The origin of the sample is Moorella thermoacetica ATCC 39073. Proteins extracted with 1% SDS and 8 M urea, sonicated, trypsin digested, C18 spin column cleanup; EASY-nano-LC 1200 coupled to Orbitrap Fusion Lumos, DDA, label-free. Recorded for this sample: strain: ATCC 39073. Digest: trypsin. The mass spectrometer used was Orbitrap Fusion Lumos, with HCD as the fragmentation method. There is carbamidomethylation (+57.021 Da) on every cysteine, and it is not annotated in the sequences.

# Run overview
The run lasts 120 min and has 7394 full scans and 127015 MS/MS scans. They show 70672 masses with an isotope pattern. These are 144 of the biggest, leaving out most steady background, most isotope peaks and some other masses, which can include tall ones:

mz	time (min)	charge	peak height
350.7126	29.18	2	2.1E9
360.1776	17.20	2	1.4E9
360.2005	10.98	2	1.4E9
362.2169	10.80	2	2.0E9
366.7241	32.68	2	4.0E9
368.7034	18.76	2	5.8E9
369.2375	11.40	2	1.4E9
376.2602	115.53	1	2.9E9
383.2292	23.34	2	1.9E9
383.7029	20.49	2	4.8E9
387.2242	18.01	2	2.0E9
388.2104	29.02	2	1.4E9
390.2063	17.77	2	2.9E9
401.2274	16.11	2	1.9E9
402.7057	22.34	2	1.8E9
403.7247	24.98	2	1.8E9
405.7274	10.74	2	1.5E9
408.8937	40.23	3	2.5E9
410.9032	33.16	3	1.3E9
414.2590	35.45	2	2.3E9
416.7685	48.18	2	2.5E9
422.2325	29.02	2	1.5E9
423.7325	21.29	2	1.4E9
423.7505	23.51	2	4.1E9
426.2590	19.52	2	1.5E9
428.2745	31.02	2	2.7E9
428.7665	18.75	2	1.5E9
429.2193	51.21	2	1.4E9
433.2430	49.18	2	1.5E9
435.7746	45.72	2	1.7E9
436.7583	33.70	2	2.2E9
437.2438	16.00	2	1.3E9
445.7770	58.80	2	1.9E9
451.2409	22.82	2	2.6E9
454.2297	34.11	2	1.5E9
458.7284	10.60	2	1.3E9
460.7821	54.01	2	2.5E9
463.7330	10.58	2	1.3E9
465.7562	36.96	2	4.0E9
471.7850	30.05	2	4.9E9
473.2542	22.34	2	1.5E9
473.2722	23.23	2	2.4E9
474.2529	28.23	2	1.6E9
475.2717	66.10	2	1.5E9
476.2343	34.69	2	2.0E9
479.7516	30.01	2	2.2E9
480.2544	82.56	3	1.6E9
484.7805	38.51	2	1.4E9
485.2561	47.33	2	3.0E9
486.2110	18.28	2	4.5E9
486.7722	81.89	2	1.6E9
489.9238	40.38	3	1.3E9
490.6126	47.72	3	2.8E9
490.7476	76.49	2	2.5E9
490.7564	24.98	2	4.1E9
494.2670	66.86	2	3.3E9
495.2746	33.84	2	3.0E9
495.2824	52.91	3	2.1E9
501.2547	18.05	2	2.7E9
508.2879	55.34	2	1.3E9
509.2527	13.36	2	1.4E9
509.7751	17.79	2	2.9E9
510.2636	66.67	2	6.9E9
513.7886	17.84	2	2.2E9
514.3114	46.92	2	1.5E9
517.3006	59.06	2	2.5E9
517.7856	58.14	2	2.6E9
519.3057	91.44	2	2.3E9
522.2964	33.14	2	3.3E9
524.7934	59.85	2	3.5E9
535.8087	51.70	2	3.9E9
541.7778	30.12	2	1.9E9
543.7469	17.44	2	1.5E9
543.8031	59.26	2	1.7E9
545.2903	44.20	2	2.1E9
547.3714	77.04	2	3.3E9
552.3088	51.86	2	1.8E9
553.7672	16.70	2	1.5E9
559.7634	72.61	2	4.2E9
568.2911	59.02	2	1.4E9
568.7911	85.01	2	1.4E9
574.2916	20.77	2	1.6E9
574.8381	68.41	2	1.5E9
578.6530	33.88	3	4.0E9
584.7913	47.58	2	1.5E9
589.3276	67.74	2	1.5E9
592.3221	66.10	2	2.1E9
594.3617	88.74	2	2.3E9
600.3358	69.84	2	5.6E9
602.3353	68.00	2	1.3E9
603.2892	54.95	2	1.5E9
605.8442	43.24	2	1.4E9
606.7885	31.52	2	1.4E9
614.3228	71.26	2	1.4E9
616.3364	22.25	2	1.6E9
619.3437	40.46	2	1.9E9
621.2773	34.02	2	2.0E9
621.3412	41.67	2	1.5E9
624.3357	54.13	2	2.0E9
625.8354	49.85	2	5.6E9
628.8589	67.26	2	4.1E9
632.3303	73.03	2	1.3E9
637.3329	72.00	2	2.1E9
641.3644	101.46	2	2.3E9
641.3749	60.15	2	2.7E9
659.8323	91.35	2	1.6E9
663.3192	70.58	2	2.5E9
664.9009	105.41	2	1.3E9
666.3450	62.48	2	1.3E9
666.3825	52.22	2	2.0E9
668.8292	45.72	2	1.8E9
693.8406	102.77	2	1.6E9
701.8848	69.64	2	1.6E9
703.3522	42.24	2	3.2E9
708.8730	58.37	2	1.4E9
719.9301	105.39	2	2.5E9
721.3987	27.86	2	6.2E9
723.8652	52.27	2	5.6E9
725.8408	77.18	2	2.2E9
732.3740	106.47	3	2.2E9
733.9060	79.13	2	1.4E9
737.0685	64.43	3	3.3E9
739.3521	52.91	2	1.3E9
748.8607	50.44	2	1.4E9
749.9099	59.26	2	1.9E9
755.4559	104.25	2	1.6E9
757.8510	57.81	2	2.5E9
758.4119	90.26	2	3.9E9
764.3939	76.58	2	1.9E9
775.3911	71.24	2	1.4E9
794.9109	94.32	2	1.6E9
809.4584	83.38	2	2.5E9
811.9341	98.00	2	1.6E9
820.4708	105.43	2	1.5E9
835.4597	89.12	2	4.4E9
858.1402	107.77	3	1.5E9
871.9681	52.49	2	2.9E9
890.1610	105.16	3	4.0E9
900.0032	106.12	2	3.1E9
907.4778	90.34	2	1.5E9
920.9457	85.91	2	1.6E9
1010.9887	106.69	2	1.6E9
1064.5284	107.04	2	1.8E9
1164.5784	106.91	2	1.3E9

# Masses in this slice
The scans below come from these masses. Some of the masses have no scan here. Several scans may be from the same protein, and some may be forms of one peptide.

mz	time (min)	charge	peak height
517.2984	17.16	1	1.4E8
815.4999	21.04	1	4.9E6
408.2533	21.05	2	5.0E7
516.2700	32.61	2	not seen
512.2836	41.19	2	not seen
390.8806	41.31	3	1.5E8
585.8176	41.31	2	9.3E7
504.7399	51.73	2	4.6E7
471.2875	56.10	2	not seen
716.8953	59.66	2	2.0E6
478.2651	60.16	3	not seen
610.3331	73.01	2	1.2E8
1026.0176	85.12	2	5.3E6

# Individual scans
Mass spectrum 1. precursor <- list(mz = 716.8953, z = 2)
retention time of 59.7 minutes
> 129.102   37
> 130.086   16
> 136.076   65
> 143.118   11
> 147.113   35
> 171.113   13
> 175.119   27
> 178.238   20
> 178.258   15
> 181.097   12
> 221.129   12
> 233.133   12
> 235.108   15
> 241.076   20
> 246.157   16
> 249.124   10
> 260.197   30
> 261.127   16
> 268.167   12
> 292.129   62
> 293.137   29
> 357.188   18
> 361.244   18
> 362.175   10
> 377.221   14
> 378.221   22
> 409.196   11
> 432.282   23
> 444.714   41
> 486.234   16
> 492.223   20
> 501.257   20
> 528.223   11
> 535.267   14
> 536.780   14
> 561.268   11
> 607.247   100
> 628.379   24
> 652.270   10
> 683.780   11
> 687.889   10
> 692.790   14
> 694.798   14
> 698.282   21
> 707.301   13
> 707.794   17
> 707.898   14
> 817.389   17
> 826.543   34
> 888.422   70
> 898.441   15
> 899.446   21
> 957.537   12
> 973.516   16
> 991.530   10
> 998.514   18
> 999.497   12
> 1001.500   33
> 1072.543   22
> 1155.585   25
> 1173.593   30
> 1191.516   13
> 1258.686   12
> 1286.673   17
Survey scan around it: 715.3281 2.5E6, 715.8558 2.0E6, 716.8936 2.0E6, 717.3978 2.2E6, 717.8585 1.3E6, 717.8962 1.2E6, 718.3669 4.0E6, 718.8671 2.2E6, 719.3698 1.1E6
Best candidate: GRYDDPIAIATLK - 0.99
Protein: 4Fe-4S ferredoxin, iron-sulfur binding protein (Moth_1194, Q2RJ81)
Annotation: {"y1-H2O": 129.102, "y1-NH3": 130.086, "Y immonium": 136.076, "y1": 147.113, "y2": 260.197, "y3": 361.244, "b7++": 409.196, "y4": 432.282, "b8++": 444.714, "b4": 492.223, "b9++": 501.257, "b10++": 536.780, "b5": 607.247, "b7": 817.389, "y8": 826.543, "b8": 888.422, "a9": 973.516, "b9": 1001.500, "b10": 1072.543, "b11-H2O": 1155.585, "b11": 1173.593, "a12": 1258.686, "b12": 1286.673}

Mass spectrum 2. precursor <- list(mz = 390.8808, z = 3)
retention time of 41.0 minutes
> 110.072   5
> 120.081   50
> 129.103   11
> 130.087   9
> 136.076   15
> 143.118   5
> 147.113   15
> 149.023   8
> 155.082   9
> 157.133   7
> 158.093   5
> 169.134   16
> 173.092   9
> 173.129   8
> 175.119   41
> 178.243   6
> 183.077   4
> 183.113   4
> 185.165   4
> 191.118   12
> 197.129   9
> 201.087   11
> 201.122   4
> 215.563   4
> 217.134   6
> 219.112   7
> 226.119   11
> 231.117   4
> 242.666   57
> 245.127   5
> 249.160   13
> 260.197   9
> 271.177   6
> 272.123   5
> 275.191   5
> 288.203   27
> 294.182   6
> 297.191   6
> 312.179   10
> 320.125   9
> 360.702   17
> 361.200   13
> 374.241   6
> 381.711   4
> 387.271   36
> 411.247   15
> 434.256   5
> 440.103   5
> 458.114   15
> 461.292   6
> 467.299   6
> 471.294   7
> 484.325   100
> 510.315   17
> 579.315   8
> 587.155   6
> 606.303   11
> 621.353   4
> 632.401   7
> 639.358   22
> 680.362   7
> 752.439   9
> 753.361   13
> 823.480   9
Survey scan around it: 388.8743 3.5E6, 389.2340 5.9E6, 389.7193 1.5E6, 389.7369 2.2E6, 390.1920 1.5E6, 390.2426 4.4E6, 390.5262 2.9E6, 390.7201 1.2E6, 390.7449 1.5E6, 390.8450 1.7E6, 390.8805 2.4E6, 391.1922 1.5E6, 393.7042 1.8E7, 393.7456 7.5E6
Best candidate: FAEALEVVHR - 0.99
Protein: 4Fe-4S ferredoxin, iron-sulfur binding protein (Moth_1194, Q2RJ81)
Annotation: {"H immonium": 110.072, "F immonium": 120.081, "y1-NH3": 158.093, "y1": 175.119, "a2": 191.118, "b2": 219.112, "internal AEA": 272.123, "y2": 312.179, "y3": 411.247, "y4": 510.315, "y5-H2O": 621.353, "y5": 639.358, "y6": 752.439, "y7": 823.480}

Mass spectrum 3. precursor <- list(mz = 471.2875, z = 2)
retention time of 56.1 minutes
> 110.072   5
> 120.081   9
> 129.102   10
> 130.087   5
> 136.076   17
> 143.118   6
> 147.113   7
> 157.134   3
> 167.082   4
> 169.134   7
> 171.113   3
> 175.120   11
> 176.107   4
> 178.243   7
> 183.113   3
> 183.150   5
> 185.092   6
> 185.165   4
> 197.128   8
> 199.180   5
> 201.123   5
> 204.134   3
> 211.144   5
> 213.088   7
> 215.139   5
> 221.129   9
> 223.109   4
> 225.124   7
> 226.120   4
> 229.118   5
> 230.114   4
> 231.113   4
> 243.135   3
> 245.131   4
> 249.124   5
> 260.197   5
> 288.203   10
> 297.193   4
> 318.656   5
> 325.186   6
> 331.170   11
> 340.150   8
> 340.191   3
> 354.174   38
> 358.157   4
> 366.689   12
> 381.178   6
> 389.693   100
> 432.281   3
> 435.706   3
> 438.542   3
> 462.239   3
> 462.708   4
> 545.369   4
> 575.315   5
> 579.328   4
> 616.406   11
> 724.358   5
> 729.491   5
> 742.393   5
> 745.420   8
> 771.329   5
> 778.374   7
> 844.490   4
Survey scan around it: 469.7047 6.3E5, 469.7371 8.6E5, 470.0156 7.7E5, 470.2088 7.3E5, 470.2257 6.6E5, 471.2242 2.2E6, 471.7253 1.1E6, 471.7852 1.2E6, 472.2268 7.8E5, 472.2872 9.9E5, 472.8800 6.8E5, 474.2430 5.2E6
Against scan 1, the neutral mass is about 491.22 Da lighter. Recurring here: scan 1's y1, y2 and y4.
Best candidate: DPIAIATLK - 0.90
Protein: 4Fe-4S ferredoxin, iron-sulfur binding protein (Moth_1194, Q2RJ81)
Annotation: {"y1-H2O": 129.102, "y1-NH3": 130.087, "y1": 147.113, "a2": 185.092, "b2": 213.088, "y2": 260.197, "y4": 432.281, "y5": 545.369, "y6": 616.406, "y7": 729.491}

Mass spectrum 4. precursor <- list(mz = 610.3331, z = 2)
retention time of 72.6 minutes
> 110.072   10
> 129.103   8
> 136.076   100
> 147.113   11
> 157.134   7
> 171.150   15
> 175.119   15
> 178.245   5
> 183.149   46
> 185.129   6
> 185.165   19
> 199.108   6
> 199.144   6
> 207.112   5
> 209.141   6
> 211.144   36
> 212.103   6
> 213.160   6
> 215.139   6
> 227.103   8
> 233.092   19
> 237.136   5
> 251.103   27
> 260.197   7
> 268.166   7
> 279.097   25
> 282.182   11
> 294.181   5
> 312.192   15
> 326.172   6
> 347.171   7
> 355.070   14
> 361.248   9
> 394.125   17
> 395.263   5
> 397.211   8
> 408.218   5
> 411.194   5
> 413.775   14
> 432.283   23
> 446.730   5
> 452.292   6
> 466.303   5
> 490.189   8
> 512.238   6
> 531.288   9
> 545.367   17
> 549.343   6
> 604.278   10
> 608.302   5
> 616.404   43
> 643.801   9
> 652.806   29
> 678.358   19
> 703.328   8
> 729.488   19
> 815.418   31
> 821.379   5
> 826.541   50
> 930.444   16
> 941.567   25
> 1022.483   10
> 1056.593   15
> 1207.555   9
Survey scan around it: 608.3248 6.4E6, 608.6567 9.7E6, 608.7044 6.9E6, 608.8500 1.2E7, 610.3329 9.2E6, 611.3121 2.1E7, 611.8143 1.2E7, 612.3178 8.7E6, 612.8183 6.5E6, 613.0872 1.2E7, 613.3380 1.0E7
Against scan 1, the neutral mass is about 213.12 Da lighter. Recurring here: that scan's y1, y2, y3, y4 and y8. Shifted by that mass: that scan's b4 to 279.097 (b2 here), b5 to 394.125 (b3 here).
Best candidate: YDDPIAIATLK - 0.99
Protein: 4Fe-4S ferredoxin, iron-sulfur binding protein (Moth_1194, Q2RJ81)
Annotation: {"y1-H2O": 129.103, "Y immonium": 136.076, "y1": 147.113, "internal IA-CO": 157.134, "internal PI-CO": 183.149, "internal IA": 185.129, "internal PI": 211.144, "internal TL": 215.139, "a2": 251.103, "y2": 260.197, "b2": 279.097, "internal PIA": 282.182, "internal DPI": 326.172, "y3": 361.248, "b3": 394.125, "internal PIAI": 395.263, "internal DPIA": 397.211, "y8++": 413.775, "y4": 432.283, "internal PIAIA": 466.303, "y5": 545.367, "y6": 616.404, "y7": 729.488, "y8": 826.541, "y9": 941.567, "y10": 1056.593}

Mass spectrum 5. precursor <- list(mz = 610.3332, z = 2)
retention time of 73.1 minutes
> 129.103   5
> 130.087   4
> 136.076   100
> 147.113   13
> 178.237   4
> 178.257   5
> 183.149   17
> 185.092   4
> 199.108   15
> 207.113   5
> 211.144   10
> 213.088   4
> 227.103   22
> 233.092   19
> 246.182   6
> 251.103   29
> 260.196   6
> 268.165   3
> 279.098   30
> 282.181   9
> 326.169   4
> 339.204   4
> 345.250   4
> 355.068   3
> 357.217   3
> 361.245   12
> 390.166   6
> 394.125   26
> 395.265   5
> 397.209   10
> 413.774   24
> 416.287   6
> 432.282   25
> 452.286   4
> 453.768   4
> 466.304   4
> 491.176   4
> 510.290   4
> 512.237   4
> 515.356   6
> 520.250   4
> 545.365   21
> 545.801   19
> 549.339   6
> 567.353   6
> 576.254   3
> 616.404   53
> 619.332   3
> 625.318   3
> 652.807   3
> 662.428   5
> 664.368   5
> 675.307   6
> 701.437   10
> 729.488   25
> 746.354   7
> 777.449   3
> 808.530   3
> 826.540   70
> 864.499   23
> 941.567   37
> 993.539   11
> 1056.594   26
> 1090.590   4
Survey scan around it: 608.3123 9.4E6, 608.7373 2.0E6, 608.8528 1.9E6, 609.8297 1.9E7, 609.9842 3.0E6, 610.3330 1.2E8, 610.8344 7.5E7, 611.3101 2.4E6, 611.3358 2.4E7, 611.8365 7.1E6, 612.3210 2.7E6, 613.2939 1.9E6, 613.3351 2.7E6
The same precursor as scan 4 and at about the same time. Recurring here: that scan's y4, y5, y6, y7, y8, y8++, y9 and y10.
Best candidate: YDDPIAIATLK - 0.99
Protein: 4Fe-4S ferredoxin, iron-sulfur binding protein (Moth_1194, Q2RJ81)
Annotation: {"y1-H2O": 129.103, "y1-NH3": 130.087, "Y immonium": 136.076, "y1": 147.113, "internal PI-CO": 183.149, "internal DP-CO": 185.092, "internal PI": 211.144, "internal DP": 213.088, "a2": 251.103, "y2": 260.196, "b2": 279.098, "internal PIA": 282.181, "internal DPI": 326.169, "y3": 361.245, "b3": 394.125, "internal PIAI": 395.265, "internal DPIA": 397.209, "y8++": 413.774, "y4": 432.282, "internal PIAIA": 466.304, "b4": 491.176, "y5": 545.365, "internal PIAIAT": 567.353, "y6": 616.404, "y7": 729.488, "y8-H2O": 808.530, "y8": 826.540, "y9": 941.567, "y10": 1056.594}

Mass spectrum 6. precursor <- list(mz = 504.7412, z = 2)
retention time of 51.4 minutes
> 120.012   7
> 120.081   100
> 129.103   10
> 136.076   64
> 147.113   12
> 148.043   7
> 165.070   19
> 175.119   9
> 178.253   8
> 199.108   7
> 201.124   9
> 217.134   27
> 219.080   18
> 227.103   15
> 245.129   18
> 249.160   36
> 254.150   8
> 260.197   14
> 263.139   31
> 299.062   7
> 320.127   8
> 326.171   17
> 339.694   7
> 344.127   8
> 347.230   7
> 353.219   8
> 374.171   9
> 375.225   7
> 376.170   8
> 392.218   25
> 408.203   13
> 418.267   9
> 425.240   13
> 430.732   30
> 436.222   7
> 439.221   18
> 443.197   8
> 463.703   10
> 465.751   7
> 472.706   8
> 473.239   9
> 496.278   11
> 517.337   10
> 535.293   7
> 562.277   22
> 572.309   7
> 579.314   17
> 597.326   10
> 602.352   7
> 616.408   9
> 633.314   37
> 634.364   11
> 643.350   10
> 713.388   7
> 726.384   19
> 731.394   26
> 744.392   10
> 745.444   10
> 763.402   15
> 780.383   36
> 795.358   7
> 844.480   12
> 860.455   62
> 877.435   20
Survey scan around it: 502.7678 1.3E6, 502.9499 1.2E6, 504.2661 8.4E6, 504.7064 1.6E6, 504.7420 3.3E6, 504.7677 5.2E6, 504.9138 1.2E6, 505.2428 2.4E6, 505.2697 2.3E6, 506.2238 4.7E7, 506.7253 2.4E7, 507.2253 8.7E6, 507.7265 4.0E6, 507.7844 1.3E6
Best candidate: MPFAGICGR - 0.99
Protein: 4Fe-4S ferredoxin, iron-sulfur binding protein (Moth_1194, Q2RJ81)
Annotation: {"F immonium": 120.081, "y1": 175.119, "b3": 376.170, "y8++": 439.221, "y5": 562.277, "y6": 633.314, "y7": 780.383, "y8": 877.435}
Likely also present: YLENIDLK, charge 2, m/z 504.27; its peaks: y1 147.113, y2 260.197, y3 375.225, y5 602.352, y6 731.394, y7 844.480

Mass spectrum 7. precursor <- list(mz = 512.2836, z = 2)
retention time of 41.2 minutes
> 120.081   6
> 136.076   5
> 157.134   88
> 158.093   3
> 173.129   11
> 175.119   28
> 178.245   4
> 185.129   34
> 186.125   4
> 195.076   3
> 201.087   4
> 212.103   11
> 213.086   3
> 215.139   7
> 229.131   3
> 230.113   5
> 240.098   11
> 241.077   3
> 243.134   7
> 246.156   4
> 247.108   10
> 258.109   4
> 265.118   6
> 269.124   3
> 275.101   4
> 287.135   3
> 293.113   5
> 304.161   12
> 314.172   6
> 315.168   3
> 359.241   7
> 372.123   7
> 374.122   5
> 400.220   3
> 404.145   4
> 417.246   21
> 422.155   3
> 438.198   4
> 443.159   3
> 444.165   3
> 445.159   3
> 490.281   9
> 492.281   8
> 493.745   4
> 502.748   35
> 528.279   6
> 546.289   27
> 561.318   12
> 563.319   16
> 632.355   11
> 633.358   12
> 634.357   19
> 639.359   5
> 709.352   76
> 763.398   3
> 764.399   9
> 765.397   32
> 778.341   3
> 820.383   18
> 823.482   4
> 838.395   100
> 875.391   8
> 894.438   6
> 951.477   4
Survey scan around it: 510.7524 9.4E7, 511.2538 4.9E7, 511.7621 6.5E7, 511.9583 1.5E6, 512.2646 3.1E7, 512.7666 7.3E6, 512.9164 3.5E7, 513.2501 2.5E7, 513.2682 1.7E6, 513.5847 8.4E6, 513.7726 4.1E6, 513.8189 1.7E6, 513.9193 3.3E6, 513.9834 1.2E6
Best candidate: no reliable match

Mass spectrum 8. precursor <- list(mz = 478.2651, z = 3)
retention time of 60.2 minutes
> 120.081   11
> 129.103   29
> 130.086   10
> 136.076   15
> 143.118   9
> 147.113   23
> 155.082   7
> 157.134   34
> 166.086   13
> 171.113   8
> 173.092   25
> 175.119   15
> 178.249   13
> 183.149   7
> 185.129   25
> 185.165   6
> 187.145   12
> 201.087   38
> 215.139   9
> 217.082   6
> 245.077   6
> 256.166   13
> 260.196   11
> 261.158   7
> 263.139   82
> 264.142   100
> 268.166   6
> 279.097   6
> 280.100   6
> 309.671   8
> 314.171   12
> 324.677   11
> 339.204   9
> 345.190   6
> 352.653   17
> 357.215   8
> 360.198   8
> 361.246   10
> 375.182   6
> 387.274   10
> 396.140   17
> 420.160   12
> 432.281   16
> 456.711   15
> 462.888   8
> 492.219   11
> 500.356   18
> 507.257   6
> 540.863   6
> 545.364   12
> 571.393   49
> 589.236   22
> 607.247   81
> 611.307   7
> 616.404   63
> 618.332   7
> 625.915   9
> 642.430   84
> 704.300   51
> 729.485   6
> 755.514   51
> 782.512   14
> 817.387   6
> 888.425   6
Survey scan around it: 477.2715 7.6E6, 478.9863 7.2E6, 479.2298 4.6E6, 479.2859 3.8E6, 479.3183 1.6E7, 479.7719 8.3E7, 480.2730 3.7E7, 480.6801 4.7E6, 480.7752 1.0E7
Same neutral mass as scan 1, at another charge and at about the same time. Recurring here: scan 1's b4, b5, b7, b8, y1, y2, y3 and y4.
Best candidate: GRYDDPIAIATLK - 0.99
Protein: 4Fe-4S ferredoxin, iron-sulfur binding protein (Moth_1194, Q2RJ81)
Annotation: {"y1-H2O": 129.103, "y1-NH3": 130.086, "Y immonium": 136.076, "y1": 147.113, "internal AIA": 256.166, "y2": 260.196, "b6++": 352.653, "internal AIAT": 357.215, "y3": 361.246, "y4": 432.281, "b4": 492.219, "y5": 545.364, "b5-H2O": 589.236, "b5": 607.247, "y6": 616.404, "b6": 704.300, "y7": 729.485, "b7": 817.387, "b8": 888.425}
Likely also present: AEIAAILVR, charge 2, m/z 478.30; its peaks: y1 175.119, b2 201.087, b3 314.171, y3 387.274, y4 500.356, y5 571.393, y6 642.430, y7 755.514

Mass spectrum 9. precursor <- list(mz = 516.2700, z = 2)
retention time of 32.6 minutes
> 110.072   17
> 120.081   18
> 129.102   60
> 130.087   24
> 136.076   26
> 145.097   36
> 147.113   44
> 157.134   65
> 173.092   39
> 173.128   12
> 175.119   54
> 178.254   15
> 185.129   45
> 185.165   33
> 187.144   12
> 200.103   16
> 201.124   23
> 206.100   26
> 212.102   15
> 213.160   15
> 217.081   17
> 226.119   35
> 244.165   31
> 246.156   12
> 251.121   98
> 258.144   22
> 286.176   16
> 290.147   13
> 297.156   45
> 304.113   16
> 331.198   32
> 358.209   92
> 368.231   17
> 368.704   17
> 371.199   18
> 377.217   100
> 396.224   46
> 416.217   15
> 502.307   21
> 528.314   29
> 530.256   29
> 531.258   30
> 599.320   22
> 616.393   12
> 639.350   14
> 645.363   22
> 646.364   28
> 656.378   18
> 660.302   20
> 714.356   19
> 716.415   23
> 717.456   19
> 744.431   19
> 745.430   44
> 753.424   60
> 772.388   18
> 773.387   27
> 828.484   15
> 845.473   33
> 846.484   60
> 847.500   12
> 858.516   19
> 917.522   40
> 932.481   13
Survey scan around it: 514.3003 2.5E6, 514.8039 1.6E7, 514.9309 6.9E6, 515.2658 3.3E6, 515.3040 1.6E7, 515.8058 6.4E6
Best candidate: MFPQAVPNK - 0.99
Protein: 4Fe-4S ferredoxin, iron-sulfur binding protein (Moth_1194, Q2RJ81)
Annotation: {"F immonium": 120.081, "y1-H2O": 129.102, "y1-NH3": 130.087, "y1": 147.113, "a2": 251.121, "internal PQA": 297.156, "y3": 358.209, "y7-NH3++": 368.704, "y7++": 377.217, "internal PQAV": 396.224, "y5": 528.314, "y6-NH3": 639.350, "y6": 656.378, "y7": 753.424}

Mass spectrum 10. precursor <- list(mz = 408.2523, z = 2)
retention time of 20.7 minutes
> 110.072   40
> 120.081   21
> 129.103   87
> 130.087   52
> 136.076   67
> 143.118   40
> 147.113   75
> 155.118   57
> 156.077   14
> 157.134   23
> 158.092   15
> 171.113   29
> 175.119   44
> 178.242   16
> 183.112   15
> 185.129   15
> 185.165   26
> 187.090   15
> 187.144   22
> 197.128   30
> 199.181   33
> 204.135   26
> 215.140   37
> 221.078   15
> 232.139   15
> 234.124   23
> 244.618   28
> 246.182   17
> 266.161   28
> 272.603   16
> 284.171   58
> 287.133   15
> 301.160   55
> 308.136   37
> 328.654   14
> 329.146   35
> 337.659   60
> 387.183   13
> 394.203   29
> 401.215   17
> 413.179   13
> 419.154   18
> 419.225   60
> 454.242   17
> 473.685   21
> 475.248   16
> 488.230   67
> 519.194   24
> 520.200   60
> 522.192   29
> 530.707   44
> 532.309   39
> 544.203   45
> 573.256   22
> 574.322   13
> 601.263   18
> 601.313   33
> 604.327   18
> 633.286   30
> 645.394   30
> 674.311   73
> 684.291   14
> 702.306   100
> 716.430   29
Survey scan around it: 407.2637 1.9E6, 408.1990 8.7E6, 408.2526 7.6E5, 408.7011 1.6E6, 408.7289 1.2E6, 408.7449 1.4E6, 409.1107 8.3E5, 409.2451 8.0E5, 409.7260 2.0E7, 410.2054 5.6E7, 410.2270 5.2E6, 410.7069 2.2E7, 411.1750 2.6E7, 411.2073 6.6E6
Best candidate: VALISQGK - 0.99
Protein: 4Fe-4S ferredoxin, iron-sulfur binding protein (Moth_1194, Q2RJ81)
Annotation: {"y1-H2O": 129.103, "y1-NH3": 130.087, "a2": 143.118, "y1": 147.113, "b2": 171.113, "y2": 204.135, "y4-H2O": 401.215, "y4": 419.225, "y5": 532.309, "y6": 645.394, "y7": 716.430}

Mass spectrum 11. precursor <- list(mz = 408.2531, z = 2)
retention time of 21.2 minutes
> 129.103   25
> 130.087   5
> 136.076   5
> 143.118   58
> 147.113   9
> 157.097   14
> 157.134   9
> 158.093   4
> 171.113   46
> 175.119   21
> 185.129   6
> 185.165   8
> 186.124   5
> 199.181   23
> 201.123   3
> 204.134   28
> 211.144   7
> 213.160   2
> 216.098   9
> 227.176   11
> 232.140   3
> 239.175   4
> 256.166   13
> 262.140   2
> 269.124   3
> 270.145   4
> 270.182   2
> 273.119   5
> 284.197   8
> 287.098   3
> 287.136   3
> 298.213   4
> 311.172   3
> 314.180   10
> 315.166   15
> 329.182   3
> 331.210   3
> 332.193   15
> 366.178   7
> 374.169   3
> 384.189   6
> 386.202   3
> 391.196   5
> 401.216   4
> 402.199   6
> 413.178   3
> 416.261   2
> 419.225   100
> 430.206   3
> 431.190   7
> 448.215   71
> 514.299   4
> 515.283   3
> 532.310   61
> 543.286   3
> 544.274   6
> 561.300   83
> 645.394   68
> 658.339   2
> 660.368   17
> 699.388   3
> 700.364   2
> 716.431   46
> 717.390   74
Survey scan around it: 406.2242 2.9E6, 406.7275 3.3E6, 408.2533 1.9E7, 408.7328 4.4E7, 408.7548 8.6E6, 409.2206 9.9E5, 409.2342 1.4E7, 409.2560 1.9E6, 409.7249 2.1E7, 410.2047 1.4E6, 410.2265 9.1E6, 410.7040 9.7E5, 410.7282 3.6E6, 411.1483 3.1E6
Same precursor as scan 10 and at about the same time. Shared peaks include scan 10's b2, y1, y2, y4, y5, y6 and y7.
Best candidate: VALISQGK - 0.99
Protein: 4Fe-4S ferredoxin, iron-sulfur binding protein (Moth_1194, Q2RJ81)
Annotation: {"y1-H2O": 129.103, "y1-NH3": 130.087, "a2": 143.118, "y1": 147.113, "internal AL-CO": 157.134, "b2": 171.113, "internal AL": 185.129, "y2-H2O": 186.124, "internal LI-CO": 199.181, "internal IS": 201.123, "y2": 204.134, "internal SQ": 216.098, "internal LI": 227.176, "internal SQG": 273.119, "b3": 284.197, "internal ALI": 298.213, "internal ISQ-H2O": 311.172, "y3-NH3": 315.166, "internal ISQ": 329.182, "y3": 332.193, "internal ISQG": 386.202, "y4-H2O": 401.216, "y4-NH3": 402.199, "y4": 419.225, "y5-H2O": 514.299, "y5-NH3": 515.283, "y5": 532.310, "y6": 645.394, "y7": 716.431}

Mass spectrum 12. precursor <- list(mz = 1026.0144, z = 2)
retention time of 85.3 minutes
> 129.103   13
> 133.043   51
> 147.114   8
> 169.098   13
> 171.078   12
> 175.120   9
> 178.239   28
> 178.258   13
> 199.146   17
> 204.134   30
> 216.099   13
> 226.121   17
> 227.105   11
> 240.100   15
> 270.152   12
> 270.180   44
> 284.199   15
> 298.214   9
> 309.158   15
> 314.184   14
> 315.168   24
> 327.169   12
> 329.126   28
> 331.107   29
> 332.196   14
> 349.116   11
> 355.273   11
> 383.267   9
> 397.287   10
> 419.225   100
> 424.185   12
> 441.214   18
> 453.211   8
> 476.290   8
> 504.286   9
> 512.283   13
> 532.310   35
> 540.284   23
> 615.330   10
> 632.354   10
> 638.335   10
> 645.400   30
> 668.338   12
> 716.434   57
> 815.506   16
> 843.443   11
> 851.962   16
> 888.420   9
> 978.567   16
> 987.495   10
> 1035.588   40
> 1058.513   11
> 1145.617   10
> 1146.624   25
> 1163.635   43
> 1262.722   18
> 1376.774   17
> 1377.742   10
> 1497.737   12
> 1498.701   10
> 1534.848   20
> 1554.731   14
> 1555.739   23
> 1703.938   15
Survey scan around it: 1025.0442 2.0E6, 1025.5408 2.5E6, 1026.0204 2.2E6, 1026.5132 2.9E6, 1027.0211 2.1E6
Compared with scan 11, the neutral mass is about 1235.52 Da heavier. Recurring here: scan 11's y1, y2, y3, y4, y5, y6 and y7.
Best candidate: STCPAGTNVQGYVALISQGK - 0.99
Protein: 4Fe-4S ferredoxin, iron-sulfur binding protein (Moth_1194, Q2RJ81)
Annotation: {"y1-H2O": 129.103, "C(cam) immonium": 133.043, "y1": 147.114, "internal PA": 169.098, "b2-H2O": 171.078, "y2": 204.134, "internal TN": 216.099, "internal PAG": 226.121, "internal VAL": 284.199, "internal ALI": 298.214, "y3-H2O": 314.184, "y3-NH3": 315.168, "internal PAGT": 327.169, "b3-H2O": 331.107, "y3": 332.196, "b3": 349.116, "y4": 419.225, "internal PAGTN": 441.214, "y5": 532.310, "internal PAGTNV": 540.284, "y6": 645.400, "y7": 716.434, "y8": 815.506, "y17-NH3++": 843.443, "y17++": 851.962, "y9": 978.567, "y10": 1035.588, "y11-H2O": 1145.617, "y11-NH3": 1146.624, "y11": 1163.635, "y12": 1262.722, "y13": 1376.774, "y15": 1534.848}

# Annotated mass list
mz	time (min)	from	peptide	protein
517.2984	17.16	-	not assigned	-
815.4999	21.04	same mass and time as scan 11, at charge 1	VALISQGK	4Fe-4S ferredoxin, iron-sulfur binding protein (Q2RJ81)
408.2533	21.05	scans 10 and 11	VALISQGK	4Fe-4S ferredoxin, iron-sulfur binding protein (Q2RJ81)
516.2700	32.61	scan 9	MFPQAVPNK	4Fe-4S ferredoxin, iron-sulfur binding protein (Q2RJ81)
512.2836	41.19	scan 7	not assigned	-
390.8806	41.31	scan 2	FAEALEVVHR	4Fe-4S ferredoxin, iron-sulfur binding protein (Q2RJ81)
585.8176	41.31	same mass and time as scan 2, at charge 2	FAEALEVVHR	4Fe-4S ferredoxin, iron-sulfur binding protein (Q2RJ81)
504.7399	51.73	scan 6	MPFAGICGR	4Fe-4S ferredoxin, iron-sulfur binding protein (Q2RJ81)
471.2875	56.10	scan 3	DPIAIATLK	4Fe-4S ferredoxin, iron-sulfur binding protein (Q2RJ81)
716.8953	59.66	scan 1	GRYDDPIAIATLK	4Fe-4S ferredoxin, iron-sulfur binding protein (Q2RJ81)
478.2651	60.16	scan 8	GRYDDPIAIATLK	4Fe-4S ferredoxin, iron-sulfur binding protein (Q2RJ81)
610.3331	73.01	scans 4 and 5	YDDPIAIATLK	4Fe-4S ferredoxin, iron-sulfur binding protein (Q2RJ81)
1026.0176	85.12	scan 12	STCPAGTNVQGYVALISQGK	4Fe-4S ferredoxin, iron-sulfur binding protein (Q2RJ81)

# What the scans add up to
- Scans 1, 2, 3, 4, 5, 6, 8, 9, 10, 11 and 12: 8 peptides of 4Fe-4S ferredoxin, iron-sulfur binding protein (Moth_1194, Q2RJ81). These scans cover residues 145-153, 166-195, 197-205 and 218-230 of its 1487 residues.